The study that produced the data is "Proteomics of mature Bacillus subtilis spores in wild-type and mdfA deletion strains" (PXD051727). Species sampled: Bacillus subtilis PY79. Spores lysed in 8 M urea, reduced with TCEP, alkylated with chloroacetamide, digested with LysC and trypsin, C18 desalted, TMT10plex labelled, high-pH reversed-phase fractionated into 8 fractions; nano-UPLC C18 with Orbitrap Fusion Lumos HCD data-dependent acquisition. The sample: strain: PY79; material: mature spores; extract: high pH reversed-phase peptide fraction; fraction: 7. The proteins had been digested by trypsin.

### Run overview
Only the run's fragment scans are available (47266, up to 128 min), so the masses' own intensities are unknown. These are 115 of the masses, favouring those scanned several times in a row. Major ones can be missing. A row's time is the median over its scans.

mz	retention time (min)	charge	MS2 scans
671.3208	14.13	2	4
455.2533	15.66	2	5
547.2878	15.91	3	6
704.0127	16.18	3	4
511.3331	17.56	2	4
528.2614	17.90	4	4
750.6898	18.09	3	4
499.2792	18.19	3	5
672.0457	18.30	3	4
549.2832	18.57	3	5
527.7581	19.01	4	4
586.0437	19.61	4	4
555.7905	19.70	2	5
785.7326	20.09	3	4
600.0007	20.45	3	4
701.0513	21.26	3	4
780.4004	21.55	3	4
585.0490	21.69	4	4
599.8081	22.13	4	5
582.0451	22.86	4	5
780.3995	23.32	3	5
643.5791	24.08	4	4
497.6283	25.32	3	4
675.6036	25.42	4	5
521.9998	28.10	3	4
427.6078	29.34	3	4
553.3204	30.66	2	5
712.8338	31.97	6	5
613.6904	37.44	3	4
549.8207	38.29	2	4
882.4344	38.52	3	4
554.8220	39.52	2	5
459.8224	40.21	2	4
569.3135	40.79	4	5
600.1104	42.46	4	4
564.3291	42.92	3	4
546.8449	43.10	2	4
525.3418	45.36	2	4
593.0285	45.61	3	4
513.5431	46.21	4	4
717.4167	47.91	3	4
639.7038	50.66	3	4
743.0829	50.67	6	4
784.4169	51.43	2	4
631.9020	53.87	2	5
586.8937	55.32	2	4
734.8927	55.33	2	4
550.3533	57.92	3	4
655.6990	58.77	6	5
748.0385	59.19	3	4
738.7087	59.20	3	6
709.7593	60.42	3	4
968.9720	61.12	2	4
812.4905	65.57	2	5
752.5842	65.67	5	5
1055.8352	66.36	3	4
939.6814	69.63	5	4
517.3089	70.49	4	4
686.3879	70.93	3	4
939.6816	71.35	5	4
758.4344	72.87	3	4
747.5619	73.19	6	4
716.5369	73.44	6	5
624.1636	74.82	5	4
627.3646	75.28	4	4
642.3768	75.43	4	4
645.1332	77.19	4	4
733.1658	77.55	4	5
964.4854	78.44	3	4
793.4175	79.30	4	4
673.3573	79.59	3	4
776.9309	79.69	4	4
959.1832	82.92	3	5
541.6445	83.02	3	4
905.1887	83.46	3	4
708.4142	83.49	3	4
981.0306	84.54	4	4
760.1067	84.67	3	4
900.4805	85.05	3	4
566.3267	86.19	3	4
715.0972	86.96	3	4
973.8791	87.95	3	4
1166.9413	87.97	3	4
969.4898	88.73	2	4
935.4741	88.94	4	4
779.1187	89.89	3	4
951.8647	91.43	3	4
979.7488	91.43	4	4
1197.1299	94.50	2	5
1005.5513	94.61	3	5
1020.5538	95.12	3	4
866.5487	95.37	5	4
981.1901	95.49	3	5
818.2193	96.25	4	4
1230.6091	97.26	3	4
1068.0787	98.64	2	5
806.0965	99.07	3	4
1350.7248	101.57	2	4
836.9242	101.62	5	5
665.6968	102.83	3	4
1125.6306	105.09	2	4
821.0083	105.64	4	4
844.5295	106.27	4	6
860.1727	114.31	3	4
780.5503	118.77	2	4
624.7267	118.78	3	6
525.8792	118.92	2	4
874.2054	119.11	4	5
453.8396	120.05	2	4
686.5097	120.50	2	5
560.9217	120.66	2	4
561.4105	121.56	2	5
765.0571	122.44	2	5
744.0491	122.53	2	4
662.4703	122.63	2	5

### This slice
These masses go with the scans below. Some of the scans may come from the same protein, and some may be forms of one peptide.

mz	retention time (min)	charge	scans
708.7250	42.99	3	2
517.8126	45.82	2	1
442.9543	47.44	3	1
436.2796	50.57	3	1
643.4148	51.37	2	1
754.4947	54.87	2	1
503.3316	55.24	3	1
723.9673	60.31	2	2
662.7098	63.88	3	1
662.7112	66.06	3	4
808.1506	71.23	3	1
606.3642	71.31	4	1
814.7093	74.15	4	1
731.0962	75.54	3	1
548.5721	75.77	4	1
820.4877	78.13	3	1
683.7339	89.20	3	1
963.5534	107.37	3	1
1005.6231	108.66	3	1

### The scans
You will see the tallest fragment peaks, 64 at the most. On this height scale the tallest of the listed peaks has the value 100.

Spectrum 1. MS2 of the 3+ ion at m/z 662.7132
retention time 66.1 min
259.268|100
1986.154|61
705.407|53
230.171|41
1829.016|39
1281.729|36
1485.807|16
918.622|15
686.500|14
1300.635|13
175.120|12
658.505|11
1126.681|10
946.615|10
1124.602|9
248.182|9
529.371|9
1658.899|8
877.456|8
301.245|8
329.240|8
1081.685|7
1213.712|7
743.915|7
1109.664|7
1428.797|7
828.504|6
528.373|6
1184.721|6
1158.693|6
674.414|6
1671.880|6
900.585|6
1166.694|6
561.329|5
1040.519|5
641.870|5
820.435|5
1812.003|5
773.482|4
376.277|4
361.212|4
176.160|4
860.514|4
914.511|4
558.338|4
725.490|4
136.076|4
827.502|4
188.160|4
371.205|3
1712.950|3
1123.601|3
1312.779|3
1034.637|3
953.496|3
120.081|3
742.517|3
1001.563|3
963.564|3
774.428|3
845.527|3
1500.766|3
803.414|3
What each peak is:
imm. F	120.081
imm. Y	136.076
y1	175.120
tag ion	230.171
a1	301.245
b1	329.240
y3-NH3	371.205
y5	558.338
a2	658.505
b2	686.500
y6	705.407
y7-NH3	803.414
y7	820.435
y8	877.456
a4	918.622
b4	946.615
y9	1040.519
b6	1166.694
b7	1281.729
y11	1300.635
b8	1428.797
b9	1485.807
b11	1712.950
b12	1812.003
Candidate sequences:
  [+229.1629]-VK[+229.1629]PYYGN[+0.9840]FGINVR 0.99

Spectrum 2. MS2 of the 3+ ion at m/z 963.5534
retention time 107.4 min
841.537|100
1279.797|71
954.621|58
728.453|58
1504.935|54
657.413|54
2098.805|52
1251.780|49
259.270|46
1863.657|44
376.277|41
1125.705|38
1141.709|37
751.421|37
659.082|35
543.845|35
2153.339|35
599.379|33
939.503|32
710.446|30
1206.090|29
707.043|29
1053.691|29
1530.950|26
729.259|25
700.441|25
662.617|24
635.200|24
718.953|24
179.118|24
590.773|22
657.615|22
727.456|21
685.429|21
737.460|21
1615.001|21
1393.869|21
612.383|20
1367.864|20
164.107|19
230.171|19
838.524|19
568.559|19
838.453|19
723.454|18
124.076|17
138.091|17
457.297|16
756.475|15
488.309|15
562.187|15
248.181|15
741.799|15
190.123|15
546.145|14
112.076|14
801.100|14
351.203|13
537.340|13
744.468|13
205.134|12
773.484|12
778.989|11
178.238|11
What each peak is:
tag ion	230.171
y1	376.277
b2	457.297
b4	657.413
b5-H2O	710.446
b5	728.453
y4	751.421
y5	838.453
b6	841.537
y6	939.503
b7	954.621
b8	1053.691
Candidate sequences:
  [+229.1629]-NIISALIVPTDTPGLTITSPYDK[+229.1629] picked at isotope +1 0.99

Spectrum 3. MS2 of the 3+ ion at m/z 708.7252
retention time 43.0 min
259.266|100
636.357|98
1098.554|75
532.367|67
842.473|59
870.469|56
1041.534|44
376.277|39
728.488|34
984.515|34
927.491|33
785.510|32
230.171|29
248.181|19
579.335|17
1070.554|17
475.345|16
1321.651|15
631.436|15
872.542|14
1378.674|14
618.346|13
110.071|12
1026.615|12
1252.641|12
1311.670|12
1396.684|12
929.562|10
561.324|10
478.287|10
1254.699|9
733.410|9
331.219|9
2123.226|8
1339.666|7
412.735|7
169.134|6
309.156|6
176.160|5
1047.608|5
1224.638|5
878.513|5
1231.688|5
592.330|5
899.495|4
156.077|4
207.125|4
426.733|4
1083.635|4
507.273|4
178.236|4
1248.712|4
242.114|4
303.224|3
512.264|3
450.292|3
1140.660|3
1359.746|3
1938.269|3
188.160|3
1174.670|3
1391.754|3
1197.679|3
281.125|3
What each peak is:
imm. H	110.071
tag ion	230.171
internal PGS	242.114
a1	303.224
b1	331.219
y1	376.277
b6-H2O 2+	426.733
a2	450.292
y2	475.345
b2	478.287
b9-H2O 2+	512.264
y3	532.367
b3-H2O	561.324
b3	579.335
b4-H2O	618.346
y4	631.436
b4	636.357
y5	728.488
b5	733.410
y6	785.510
a6	842.473
b6	870.469
y7	872.542
a7	899.495
b7	927.491
y8	929.562
b8	984.515
y9	1026.615
b9	1041.534
a10	1070.554
y10	1083.635
b10	1098.554
y11	1140.660
y12	1197.679
a12	1224.638
b12	1252.641
y13	1254.699
a13	1311.670
b13-H2O	1321.651
b13	1339.666
b14-H2O	1378.674
y14	1391.754
b14	1396.684
Candidate sequences:
  [+229.1629]-TFTGPHGGGGPGSGPVGVK[+229.1629] 0.99

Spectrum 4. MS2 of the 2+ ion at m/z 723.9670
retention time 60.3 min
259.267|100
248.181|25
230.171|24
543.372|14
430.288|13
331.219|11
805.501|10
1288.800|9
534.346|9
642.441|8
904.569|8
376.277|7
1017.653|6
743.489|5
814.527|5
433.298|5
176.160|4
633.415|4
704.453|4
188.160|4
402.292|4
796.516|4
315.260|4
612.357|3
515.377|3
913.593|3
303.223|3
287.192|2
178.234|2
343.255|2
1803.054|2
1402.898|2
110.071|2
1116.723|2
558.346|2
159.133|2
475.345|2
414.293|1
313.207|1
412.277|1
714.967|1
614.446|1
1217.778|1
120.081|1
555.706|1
What each peak is:
tag ion	230.171
a1	303.223
b1	331.219
y1	376.277
a2	402.292
b2-H2O	412.277
b2	430.288
y2	433.298
a3	515.377
y3	534.346
b3	543.372
a4	614.446
y4	633.415
b4	642.441
y5	704.453
parent-H2O 2+	714.967
b5	743.489
b6-H2O	796.516
y6	805.501
b6	814.527
y7	904.569
b7	913.593
y8	1017.653
y9	1116.723
Candidate sequences:
  [+229.1629]-TVIVTAVTGK[+229.1629] 0.99

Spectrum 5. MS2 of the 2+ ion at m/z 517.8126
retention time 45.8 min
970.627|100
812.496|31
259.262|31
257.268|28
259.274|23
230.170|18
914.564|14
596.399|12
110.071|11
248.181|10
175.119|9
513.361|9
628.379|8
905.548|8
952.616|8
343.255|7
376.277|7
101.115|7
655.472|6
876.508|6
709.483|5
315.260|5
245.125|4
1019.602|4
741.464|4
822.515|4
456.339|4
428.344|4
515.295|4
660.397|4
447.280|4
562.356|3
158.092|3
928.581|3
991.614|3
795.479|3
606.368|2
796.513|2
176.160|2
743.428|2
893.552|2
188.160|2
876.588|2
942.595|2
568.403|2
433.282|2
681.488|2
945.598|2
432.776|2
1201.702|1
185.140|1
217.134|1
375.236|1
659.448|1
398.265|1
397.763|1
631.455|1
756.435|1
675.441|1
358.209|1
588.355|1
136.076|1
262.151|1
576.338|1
What each peak is:
y1-NH3	158.092
y1	175.119
tag ion	230.170
y2-NH3	245.125
y2	262.151
a1	315.260
b1	343.255
y3-NH3	358.209
y3	375.236
a2	428.344
b2	456.339
b3	513.361
y5-CH4SO	515.295
b4-CH4SO	596.399
y6-CH4SO	628.379
b4	660.397
b5-CH4SO	709.483
b6-CH4SO	796.513
Candidate sequences:
  [+229.1629]-LIGM[+15.9949]ISR 0.90

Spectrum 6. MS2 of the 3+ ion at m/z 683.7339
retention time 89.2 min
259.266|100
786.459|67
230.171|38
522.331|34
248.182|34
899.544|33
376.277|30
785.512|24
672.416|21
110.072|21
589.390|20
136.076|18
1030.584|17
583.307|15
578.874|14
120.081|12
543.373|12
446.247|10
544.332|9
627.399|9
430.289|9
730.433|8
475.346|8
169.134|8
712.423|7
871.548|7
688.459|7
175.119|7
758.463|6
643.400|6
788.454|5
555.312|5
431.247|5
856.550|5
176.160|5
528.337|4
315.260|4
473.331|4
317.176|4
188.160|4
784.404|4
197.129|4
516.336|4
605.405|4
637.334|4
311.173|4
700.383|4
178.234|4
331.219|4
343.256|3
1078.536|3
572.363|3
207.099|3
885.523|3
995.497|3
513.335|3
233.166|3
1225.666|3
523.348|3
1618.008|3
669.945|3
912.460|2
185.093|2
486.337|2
What each peak is:
imm. Y	136.076
tag ion	230.171
internal PVN	311.173
b1	331.219
y1	376.277
b2	430.289
y2	475.346
b3	543.373
y3-NH3	572.363
y3	589.390
b4	672.416
y4	688.459
a5	758.463
y5	785.512
b5	786.459
y6	856.550
a6	871.548
b6	899.544
b7	1030.584
Candidate sequences:
  [+229.1629]-TVLENIMYAPVNVK[+229.1629] 0.99

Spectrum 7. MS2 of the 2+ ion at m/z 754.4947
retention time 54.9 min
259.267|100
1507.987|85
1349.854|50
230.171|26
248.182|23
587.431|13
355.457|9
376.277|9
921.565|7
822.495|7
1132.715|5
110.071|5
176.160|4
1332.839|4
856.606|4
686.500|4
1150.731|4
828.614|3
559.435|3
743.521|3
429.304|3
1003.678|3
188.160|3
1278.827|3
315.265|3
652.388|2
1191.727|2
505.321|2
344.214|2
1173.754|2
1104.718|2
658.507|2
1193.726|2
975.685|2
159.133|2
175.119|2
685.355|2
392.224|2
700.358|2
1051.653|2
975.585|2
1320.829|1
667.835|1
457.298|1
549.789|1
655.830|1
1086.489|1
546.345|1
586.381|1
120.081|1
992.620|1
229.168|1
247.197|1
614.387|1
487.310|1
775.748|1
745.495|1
What each peak is:
imm. F	120.081
tag ion	230.171
y1	376.277
y2-H2O	487.310
y2	505.321
a1	559.435
b1	587.431
y3	652.388
a2	658.507
b2	686.500
b3	743.521
parent-H2O 2+	745.495
y5	822.495
a4	828.614
b4	856.606
y6	921.565
a5	975.685
b5	1003.678
a6	1104.718
b6	1132.715
parent	1507.987
Candidate sequences:
  [+229.1629]-K[+229.1629]VGLFEK[+229.1629] 0.99

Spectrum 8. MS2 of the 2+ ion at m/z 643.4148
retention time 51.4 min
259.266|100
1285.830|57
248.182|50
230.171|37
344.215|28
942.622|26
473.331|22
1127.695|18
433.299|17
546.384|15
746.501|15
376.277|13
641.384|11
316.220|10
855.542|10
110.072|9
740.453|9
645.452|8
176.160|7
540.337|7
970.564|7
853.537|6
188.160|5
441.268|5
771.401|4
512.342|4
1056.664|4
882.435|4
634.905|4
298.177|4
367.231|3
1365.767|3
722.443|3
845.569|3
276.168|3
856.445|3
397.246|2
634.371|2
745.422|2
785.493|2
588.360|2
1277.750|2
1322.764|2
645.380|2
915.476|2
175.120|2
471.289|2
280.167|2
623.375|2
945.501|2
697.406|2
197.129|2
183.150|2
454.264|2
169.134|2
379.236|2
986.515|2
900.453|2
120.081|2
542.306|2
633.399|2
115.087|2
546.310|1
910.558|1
What each peak is:
tag ion	230.171
internal PVT-H2O	280.167
internal PVT	298.177
a1	316.220
b1	344.215
y1	376.277
internal PVTV	397.246
y2	433.299
b2	441.268
a3	512.342
b3	540.337
y3	546.384
b4-H2O	623.375
parent-NH3 2+	634.905
b4	641.384
y4	645.452
b5-H2O	722.443
b5	740.453
y5	746.501
y6	845.569
b6	853.537
b7	910.558
y7	942.622
parent	1285.830
Candidate sequences:
  [+229.1629]-NPVTVIGK[+229.1629] 0.99

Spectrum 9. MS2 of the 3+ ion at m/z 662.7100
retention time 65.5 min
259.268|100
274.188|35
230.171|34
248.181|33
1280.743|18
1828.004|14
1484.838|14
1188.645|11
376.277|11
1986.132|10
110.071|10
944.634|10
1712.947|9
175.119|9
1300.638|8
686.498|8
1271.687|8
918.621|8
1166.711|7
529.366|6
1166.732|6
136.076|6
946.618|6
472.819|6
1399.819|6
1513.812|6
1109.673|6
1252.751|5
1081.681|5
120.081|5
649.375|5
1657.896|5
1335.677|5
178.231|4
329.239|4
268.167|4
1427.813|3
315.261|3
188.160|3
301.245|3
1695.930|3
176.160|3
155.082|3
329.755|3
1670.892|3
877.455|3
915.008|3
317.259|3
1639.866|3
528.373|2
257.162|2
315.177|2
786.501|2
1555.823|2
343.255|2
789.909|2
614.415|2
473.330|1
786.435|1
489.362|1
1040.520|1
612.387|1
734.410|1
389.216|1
Same precursor as scan 1. A modification may sit on another residue here, which would move the fragments between the two sites. The peaks in common include that scan's b2, b4, b6, b11, y1, y8, y9 and y11.
What each peak is:
imm. F	120.081
imm. Y	136.076
y1	175.119
tag ion	230.171
y2-NH3	257.162
y2	274.188
a1	301.245
b1	329.239
y3	389.216
b2	686.498
b9-NH3 2+	734.410
y8	877.455
a4	918.621
b4	946.618
y9	1040.520
a5	1081.681
b5	1109.673
b6	1166.711
a7	1252.751
b7	1280.743
y11	1300.638
a8	1399.819
b8	1427.813
b9	1484.838
y12	1657.896
b11-NH3	1695.930
b11	1712.947
parent	1986.132
Candidate sequences:
  [+229.1629]-VK[+229.1629]PYYGNFGIN[+0.9840]VR 0.99

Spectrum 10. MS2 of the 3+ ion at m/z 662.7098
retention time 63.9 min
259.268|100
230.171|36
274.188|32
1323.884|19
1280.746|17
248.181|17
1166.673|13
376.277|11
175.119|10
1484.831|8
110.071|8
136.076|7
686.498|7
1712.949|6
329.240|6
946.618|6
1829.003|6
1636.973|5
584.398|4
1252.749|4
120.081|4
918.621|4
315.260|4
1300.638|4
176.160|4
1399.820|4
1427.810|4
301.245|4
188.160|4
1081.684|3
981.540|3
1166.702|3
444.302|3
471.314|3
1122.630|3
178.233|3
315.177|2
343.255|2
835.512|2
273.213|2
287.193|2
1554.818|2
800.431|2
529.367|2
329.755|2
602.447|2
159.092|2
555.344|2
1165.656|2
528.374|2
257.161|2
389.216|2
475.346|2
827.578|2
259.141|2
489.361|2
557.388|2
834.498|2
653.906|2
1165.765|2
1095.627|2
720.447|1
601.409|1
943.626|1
Same precursor as scan 9, but 2 min earlier. The peaks in common include scan 9's b7, b8, b9, b11, y1, y2, y3 and y11.
What each peak is:
imm. F	120.081
imm. Y	136.076
y1	175.119
tag ion	230.171
y2-NH3	257.161
y2	274.188
a1	301.245
b1	329.240
y3	389.216
b5 2+	555.344
b2	686.498
a4	918.621
b4	946.618
b6	1166.702
a7	1252.749
b7	1280.746
y11	1300.638
a8	1399.820
b8	1427.810
b9	1484.831
b11	1712.949
Candidate sequences:
  [+229.1629]-VK[+229.1629]PYYGNFGIN[+0.9840]VR 0.99

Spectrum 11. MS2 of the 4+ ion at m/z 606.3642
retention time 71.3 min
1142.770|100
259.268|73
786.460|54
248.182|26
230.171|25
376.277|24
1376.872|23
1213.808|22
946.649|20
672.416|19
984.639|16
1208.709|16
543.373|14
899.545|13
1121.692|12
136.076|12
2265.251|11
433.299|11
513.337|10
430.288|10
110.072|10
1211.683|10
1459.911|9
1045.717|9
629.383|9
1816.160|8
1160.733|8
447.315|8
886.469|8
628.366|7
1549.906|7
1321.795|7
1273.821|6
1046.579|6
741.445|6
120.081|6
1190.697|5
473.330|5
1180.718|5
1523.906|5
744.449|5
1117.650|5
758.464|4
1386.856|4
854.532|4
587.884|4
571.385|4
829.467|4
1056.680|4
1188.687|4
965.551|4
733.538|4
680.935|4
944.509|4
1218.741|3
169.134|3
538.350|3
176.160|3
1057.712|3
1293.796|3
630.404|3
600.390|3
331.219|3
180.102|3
Relative to scan 6, the neutral mass is about 373.25 Da heavier. Shared peaks include that scan's b1, b2, b3, b4, b5, b6 and y1.
What each peak is:
imm. Y	136.076
tag ion	230.171
b1	331.219
y1	376.277
b2	430.288
b3	543.373
b4	672.416
y2	733.538
a5	758.464
b5	786.460
b6	899.545
y4	946.649
y5	1045.717
b7	1046.579
y6	1142.770
y7	1213.808
y8	1376.872
y9-CH4SO	1459.911
y9	1523.906
Candidate sequences:
  [+229.1629]-TVLENIM[+15.9949]YAPVNVK[+229.1629]K[+229.1629] 0.99

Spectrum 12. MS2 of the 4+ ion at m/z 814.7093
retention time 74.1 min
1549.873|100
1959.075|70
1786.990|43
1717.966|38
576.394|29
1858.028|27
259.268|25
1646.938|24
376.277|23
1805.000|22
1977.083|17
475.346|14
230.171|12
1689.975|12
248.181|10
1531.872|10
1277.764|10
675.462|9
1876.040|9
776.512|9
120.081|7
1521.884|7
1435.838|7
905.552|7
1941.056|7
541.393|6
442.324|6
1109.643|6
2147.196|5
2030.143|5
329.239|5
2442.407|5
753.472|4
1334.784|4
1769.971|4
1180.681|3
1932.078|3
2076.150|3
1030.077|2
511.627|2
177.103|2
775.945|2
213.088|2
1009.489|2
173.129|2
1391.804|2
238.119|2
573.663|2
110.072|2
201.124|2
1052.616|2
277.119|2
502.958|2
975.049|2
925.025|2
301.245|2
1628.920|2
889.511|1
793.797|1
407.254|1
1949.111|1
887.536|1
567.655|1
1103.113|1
What each peak is:
imm. H	110.072
imm. F	120.081
internal TV-CO	173.129
internal TV	201.124
internal PD	213.088
tag ion	230.171
internal FE	277.119
y1	376.277
y2	475.346
y3	576.394
y4	675.462
y5	776.512
y6-H2O	887.536
y6	905.552
b19-NH3 2+	1030.077
y7	1052.616
y8	1109.643
y9	1180.681
b10	1277.764
b11	1334.784
b12	1435.838
a13	1521.884
b13-H2O	1531.872
b13	1549.873
b14-H2O	1628.920
b14	1646.938
y15-NH3	1689.975
b15	1717.966
b16-H2O	1786.990
b16	1805.000
b17-H2O	1858.028
b17	1876.040
b18-H2O	1959.075
b18	1977.083
b19	2076.150
b20	2147.196
Candidate sequences:
  TK[+229.1629]VIVPDSAHGTNPASATVAGFETVTVK[+229.1629] 0.99

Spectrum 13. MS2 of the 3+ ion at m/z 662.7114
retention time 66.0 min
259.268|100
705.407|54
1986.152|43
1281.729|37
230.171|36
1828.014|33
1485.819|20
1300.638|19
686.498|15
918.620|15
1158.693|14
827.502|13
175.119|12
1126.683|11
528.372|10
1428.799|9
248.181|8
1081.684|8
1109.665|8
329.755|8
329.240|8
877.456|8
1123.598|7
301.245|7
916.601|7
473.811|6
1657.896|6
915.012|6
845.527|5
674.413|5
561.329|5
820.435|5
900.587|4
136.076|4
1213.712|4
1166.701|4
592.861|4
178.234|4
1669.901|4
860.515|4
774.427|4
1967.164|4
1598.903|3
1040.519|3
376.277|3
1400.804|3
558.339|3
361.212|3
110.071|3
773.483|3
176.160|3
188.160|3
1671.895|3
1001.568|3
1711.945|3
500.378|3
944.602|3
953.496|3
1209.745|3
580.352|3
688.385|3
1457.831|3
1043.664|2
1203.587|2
Same precursor as scan 9. A modification may sit on another residue here, which would move the fragments between the two sites. Recurring here: that scan's b1, b2, b6, y1, y8, y9, y11 and y12.
What each peak is:
imm. Y	136.076
y1	175.119
tag ion	230.171
a1	301.245
b1	329.240
b4 2+	473.811
y5	558.339
b2	686.498
y6-NH3	688.385
y6	705.407
y7	820.435
y8	877.456
y9	1040.519
b6	1166.701
y10	1203.587
b7	1281.729
y11	1300.638
a8	1400.804
b8	1428.799
a9	1457.831
b9	1485.819
b10	1598.903
y12	1657.896
Candidate sequences:
  [+229.1629]-VK[+229.1629]PYYGN[+0.9840]FGINVR 0.99

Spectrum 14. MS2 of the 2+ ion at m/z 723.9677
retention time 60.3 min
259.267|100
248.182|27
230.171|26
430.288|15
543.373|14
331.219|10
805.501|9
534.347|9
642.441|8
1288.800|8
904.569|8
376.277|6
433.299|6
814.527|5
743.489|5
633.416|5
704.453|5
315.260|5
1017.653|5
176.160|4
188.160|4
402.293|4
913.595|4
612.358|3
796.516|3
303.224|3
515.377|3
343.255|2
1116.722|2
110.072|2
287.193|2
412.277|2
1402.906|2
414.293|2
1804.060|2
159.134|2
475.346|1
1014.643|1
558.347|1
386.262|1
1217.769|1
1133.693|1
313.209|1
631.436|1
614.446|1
Same precursor as scan 4 and at about the same time. Shared peaks include scan 4's y2, y3, y4, y5, y6, y7, y8 and y9.
What each peak is:
tag ion	230.171
a1	303.224
b1	331.219
y1	376.277
a2	402.293
b2-H2O	412.277
b2	430.288
y2	433.299
a3	515.377
y3	534.347
b3	543.373
a4	614.446
y4	633.416
b4	642.441
y5	704.453
b5	743.489
b6-H2O	796.516
y6	805.501
b6	814.527
y7	904.569
b7	913.595
b8	1014.643
y8	1017.653
y9	1116.722
Candidate sequences:
  [+229.1629]-TVIVTAVTGK[+229.1629] 0.99

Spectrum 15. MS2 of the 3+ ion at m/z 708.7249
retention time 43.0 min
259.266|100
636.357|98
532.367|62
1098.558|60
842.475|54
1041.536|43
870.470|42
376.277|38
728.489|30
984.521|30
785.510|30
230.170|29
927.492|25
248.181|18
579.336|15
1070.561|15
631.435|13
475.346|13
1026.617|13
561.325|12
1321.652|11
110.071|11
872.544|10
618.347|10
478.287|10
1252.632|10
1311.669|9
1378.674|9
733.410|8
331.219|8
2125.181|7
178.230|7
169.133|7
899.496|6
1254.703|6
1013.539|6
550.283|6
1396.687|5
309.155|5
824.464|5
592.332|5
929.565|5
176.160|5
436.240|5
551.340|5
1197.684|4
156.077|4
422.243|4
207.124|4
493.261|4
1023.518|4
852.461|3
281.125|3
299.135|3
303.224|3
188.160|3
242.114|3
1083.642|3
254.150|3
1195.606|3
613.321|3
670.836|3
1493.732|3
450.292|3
The same precursor as scan 3 and at about the same time. Shared peaks include that scan's y5, y6, y7, y8, y9, y10, y12 and y13.
What each peak is:
imm. H	110.071
tag ion	230.170
internal PGS	242.114
internal GPV	254.150
internal GPGS	299.135
a1	303.224
b1	331.219
y1	376.277
a2	450.292
y2	475.346
b2	478.287
y3	532.367
a3	551.340
b3-H2O	561.325
b3	579.336
b4-H2O	618.347
y4	631.435
b4	636.357
y5	728.489
b5	733.410
y6	785.510
a6	842.475
b6-H2O	852.461
b6	870.470
y7	872.544
a7	899.496
b7	927.492
y8	929.565
b8	984.521
a9	1013.539
b9-H2O	1023.518
y9	1026.617
b9	1041.536
a10	1070.561
y10	1083.642
b10	1098.558
b11	1195.606
y12	1197.684
b12	1252.632
y13	1254.703
b13-H2O	1321.652
b14-H2O	1378.674
b14	1396.687
b15	1493.732
Candidate sequences:
  [+229.1629]-TFTGPHGGGGPGSGPVGVK[+229.1629] 0.99

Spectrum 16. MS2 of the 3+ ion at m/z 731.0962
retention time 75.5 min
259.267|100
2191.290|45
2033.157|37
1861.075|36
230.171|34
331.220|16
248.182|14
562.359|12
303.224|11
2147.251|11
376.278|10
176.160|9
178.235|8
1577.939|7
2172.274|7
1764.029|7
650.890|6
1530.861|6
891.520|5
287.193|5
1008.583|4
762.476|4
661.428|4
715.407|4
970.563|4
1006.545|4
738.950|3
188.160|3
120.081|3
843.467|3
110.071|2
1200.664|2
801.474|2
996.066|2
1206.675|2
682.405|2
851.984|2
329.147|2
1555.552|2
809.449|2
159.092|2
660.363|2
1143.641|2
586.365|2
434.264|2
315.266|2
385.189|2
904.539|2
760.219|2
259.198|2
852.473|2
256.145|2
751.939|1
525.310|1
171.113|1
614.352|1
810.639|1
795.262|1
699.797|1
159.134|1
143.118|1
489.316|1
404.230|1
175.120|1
What each peak is:
imm. W	159.092
tag ion	230.171
a1	303.224
b1	331.220
y1	376.278
internal PWT	385.189
y2	562.359
b3	614.352
b7 2+	650.890
y3	661.428
y7 2+	682.405
b4	715.407
y8 2+	738.950
y4	762.476
y5	891.520
internal PWTLK[+229.1629]D	970.563
y6	1006.545
b9	1530.861
y9	1577.939
y10	1764.029
y11	1861.075
parent	2191.290
Candidate sequences:
  [+229.1629]-TPWTLK[+229.1629]DETVWK[+229.1629] 0.99

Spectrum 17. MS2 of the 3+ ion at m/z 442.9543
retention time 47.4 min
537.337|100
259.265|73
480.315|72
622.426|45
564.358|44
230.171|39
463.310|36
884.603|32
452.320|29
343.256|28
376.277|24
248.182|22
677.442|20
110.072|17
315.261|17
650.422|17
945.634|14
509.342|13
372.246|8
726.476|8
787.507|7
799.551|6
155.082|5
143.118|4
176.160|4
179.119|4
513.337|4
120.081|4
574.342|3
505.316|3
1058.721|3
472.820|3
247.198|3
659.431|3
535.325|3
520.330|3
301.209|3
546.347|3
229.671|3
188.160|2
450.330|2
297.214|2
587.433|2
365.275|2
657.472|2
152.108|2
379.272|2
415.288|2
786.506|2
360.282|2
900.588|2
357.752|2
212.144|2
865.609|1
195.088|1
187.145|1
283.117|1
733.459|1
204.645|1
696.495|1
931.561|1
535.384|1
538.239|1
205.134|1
What each peak is:
imm. H	110.072
internal HG	195.088
tag ion	230.171
a1	315.261
b1	343.256
y1	376.277
a2	452.320
y2	463.310
b2	480.315
a3	509.342
b3	537.337
y3-H2O	546.347
y3	564.358
a4	622.426
b4	650.422
y4-H2O	659.431
y4	677.442
Candidate sequences:
  [+229.1629]-IHGILTSK[+229.1629] 0.99

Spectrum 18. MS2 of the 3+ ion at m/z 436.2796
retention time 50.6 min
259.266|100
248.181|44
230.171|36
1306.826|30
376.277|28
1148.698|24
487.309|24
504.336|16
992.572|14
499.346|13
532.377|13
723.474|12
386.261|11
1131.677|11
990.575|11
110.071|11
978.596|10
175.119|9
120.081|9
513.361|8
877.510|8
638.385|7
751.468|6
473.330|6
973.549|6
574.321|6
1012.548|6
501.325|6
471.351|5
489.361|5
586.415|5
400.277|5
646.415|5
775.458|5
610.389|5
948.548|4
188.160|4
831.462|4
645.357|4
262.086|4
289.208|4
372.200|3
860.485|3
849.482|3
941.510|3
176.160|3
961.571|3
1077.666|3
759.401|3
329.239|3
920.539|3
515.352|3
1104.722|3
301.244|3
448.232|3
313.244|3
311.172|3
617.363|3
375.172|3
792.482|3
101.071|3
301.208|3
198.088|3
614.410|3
What each peak is:
imm. F	120.081
y1	175.119
tag ion	230.171
a1	301.244
b1	329.239
b2	386.261
a3	471.351
b3	499.346
y2-NH3	515.352
y2	532.377
b4	646.415
b5	775.458
y6-NH3	961.571
y6	978.596
parent	1306.826
Candidate sequences:
  [+229.1629]-VGLFEK[+229.1629]R 0.99

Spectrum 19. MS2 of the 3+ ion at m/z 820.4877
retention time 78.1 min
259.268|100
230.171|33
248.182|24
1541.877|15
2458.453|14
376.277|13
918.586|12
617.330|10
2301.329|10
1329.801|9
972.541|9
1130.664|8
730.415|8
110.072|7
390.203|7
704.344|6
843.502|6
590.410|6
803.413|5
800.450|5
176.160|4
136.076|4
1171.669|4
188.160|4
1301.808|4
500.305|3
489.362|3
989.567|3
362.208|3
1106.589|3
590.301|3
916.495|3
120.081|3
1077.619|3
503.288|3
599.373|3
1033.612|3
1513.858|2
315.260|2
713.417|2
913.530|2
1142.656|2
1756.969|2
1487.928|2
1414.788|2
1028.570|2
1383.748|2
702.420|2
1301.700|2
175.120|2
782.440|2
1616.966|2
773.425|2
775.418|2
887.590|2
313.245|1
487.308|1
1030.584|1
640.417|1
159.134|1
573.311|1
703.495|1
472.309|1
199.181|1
What each peak is:
tag ion	230.171
a1	362.208
y1	376.277
b1	390.203
y2	489.362
b2	503.288
y3	590.410
b3	617.330
a4	702.420
y4	703.495
b4	730.415
b5	843.502
y7	918.586
b6	972.541
y8	1033.612
y9	1130.664
a7	1301.808
b7	1329.801
y10	1487.928
b9	1541.877
y11	1616.966
b12	1756.969
Candidate sequences:
  [+229.1629]-C[+57.0215]LNLLEK[+229.1629]PN[+0.9840]GGTITIK[+229.1629] 0.99

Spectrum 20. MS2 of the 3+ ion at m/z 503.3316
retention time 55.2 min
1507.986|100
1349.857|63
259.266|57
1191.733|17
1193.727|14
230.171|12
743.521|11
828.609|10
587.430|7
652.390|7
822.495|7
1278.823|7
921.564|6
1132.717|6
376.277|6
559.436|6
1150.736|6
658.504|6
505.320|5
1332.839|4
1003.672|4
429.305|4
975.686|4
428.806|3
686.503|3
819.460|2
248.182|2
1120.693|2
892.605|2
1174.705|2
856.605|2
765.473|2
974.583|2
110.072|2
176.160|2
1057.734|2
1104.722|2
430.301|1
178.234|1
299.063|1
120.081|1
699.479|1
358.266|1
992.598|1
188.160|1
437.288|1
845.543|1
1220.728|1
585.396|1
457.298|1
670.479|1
The same neutral mass as scan 7, in a different charge state and at about the same time. The peaks in common include scan 7's b4, b5, b6, y1, y2, y3, y5 and y6.
What each peak is:
imm. F	120.081
tag ion	230.171
y1-H2O	358.266
y1	376.277
b4 2+	428.806
y2	505.320
a1	559.436
b1	587.430
y3	652.390
a2	658.504
b2	686.503
b3	743.521
y4	765.473
y5	822.495
a4	828.609
b4	856.605
y6	921.564
a5	975.686
b5	1003.672
a6	1104.722
b6	1132.717
parent	1507.986
Candidate sequences:
  [+229.1629]-K[+229.1629]VGLFEK[+229.1629] 0.99

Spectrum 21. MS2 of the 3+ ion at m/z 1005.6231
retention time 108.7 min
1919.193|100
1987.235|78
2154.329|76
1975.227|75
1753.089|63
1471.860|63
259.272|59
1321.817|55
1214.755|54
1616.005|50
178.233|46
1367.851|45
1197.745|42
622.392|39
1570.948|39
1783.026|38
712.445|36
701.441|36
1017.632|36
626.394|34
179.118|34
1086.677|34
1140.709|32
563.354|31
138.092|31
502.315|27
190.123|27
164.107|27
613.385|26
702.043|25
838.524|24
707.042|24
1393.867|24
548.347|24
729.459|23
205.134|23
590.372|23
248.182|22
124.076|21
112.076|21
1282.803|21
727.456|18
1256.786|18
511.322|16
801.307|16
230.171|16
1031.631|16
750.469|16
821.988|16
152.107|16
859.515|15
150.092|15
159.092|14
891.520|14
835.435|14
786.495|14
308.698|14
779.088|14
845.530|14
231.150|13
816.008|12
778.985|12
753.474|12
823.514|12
What each peak is: no ion series assigned
Candidate sequences: none found

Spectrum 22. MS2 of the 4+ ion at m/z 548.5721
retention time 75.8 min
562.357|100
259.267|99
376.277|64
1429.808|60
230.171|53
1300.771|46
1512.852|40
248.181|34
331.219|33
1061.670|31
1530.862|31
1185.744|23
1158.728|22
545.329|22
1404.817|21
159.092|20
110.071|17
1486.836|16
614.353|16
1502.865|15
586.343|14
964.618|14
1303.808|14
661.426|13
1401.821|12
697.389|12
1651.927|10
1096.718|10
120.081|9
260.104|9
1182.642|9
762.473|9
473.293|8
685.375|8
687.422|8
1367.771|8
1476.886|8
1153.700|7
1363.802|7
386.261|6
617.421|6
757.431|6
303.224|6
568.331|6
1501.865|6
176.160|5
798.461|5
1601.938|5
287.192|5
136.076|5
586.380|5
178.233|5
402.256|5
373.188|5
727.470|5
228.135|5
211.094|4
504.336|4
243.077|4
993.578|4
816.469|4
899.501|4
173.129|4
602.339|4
Same neutral mass as scan 16, at another charge and at about the same time. Recurring here: that scan's b1, b3, b9, y1, y2, y3 and y4.
What each peak is:
imm. W	159.092
tag ion	230.171
a1	303.224
b1	331.219
y1	376.277
internal K[+229.1629]D	473.293
y2-NH3	545.329
y2	562.357
internal LK[+229.1629]D	586.380
internal K[+229.1629]DE	602.339
b3	614.353
y3	661.426
internal TLK[+229.1629]D	687.422
b4-H2O	697.389
y4	762.473
b11-H2O 2+	899.501
b6	1185.744
b7	1300.771
y7	1363.802
a8	1401.821
b8	1429.808
y8	1476.886
a9	1502.865
b9-H2O	1512.852
b9	1530.862
Candidate sequences:
  [+229.1629]-TPWTLK[+229.1629]DETVWK[+229.1629] 0.99

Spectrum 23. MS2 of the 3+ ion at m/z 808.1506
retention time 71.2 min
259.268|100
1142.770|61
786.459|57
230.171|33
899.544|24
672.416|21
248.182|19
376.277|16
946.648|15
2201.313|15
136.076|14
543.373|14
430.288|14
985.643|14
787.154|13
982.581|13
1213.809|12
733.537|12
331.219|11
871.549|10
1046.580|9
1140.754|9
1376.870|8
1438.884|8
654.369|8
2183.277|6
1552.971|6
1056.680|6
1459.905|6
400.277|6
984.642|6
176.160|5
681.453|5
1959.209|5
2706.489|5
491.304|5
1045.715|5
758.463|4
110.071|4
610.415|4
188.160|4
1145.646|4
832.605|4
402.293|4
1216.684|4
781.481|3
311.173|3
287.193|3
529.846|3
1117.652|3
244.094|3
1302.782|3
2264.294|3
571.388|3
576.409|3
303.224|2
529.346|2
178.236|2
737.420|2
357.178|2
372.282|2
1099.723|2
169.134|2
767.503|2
The same neutral mass as scan 11, at another charge and at about the same time. Recurring here: that scan's b7, y1, y2, y4, y5, y6, y7 and y8.
What each peak is:
imm. Y	136.076
tag ion	230.171
internal EN	244.094
a1	303.224
internal PVN	311.173
b1	331.219
internal LEN	357.178
y1	376.277
a2	402.293
b2	430.288
b3	543.373
b4	672.416
y2	733.537
a5	758.463
internal PVNVK[+229.1629]	767.503
b5	786.459
y3	832.605
a6	871.549
b6	899.544
y4	946.648
b7-CH4SO	982.581
y5	1045.715
b7	1046.580
y6	1142.770
b8-CH4SO	1145.646
y7	1213.809
b9-CH4SO	1216.684
y8	1376.870
y9-CH4SO	1459.905
Candidate sequences:
  [+229.1629]-TVLENIM[+15.9949]YAPVNVK[+229.1629]K[+229.1629] 0.99

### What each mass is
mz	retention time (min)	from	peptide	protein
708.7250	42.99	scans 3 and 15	[+229.1629]-TFTGPHGGGGPGSGPVGVK[+229.1629]	gcvPB
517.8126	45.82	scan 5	[+229.1629]-LIGM[+15.9949]ISR	ytoI
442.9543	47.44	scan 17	[+229.1629]-IHGILTSK[+229.1629]	ytoI
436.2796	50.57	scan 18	[+229.1629]-VGLFEK[+229.1629]R	artM
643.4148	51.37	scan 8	[+229.1629]-NPVTVIGK[+229.1629]	ytoI
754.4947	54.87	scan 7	[+229.1629]-K[+229.1629]VGLFEK[+229.1629]	artM
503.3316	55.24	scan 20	[+229.1629]-K[+229.1629]VGLFEK[+229.1629]	artM
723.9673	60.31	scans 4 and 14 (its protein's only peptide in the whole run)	[+229.1629]-TVIVTAVTGK[+229.1629]	yngJ (rests on one peptide)
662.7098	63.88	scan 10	[+229.1629]-VK[+229.1629]PYYGNFGIN[+0.9840]VR	gcvPB
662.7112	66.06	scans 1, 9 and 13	[+229.1629]-VK[+229.1629]PYYGN[+0.9840]FGINVR	gcvPB
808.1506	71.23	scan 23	[+229.1629]-TVLENIM[+15.9949]YAPVNVK[+229.1629]K[+229.1629]	artM
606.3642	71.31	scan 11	[+229.1629]-TVLENIM[+15.9949]YAPVNVK[+229.1629]K[+229.1629]	artM
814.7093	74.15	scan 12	TK[+229.1629]VIVPDSAHGTNPASATVAGFETVTVK[+229.1629]	gcvPB
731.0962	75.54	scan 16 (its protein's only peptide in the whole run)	[+229.1629]-TPWTLK[+229.1629]DETVWK[+229.1629]	sdpI (rests on one peptide)
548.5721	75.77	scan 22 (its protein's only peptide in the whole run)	[+229.1629]-TPWTLK[+229.1629]DETVWK[+229.1629]	sdpI (rests on one peptide)
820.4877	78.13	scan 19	[+229.1629]-C[+57.0215]LNLLEK[+229.1629]PN[+0.9840]GGTITIK[+229.1629]	artM
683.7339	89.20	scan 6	[+229.1629]-TVLENIMYAPVNVK[+229.1629]	artM
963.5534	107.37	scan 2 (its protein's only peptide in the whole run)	[+229.1629]-NIISALIVPTDTPGLTITSPYDK[+229.1629] picked at isotope +1	yngJ (rests on one peptide)
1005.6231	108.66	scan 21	unlabelled	-

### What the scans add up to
- Scans 1, 3, 9, 10, 12, 13 and 15: 3 peptides of Probable glycine dehydrogenase (decarboxylating) subunit 2 (gcvPB, P54377). These scans cover residues 164-191, 274-292 and 324-336 of its 488 residues.
- Scans 2, 4 and 14: 2 peptides of Probable acyl-CoA dehydrogenase YngJ (yngJ, O34421). These scans cover residues 165-174 and 180-202 of its 380 residues.
- Scans 5, 8 and 17: 3 peptides of Uncharacterized protein YtoI (ytoI, O34921). These scans cover residues 234-241, 259-266 and 293-299 of its 439 residues.
- Scans 6, 7, 11, 18, 19, 20 and 23: 5 peptides of Arginine transport ATP-binding protein ArtM (artM, P54537). These scans cover residues 46-61, 93-107 and 123-130 of its 240 residues.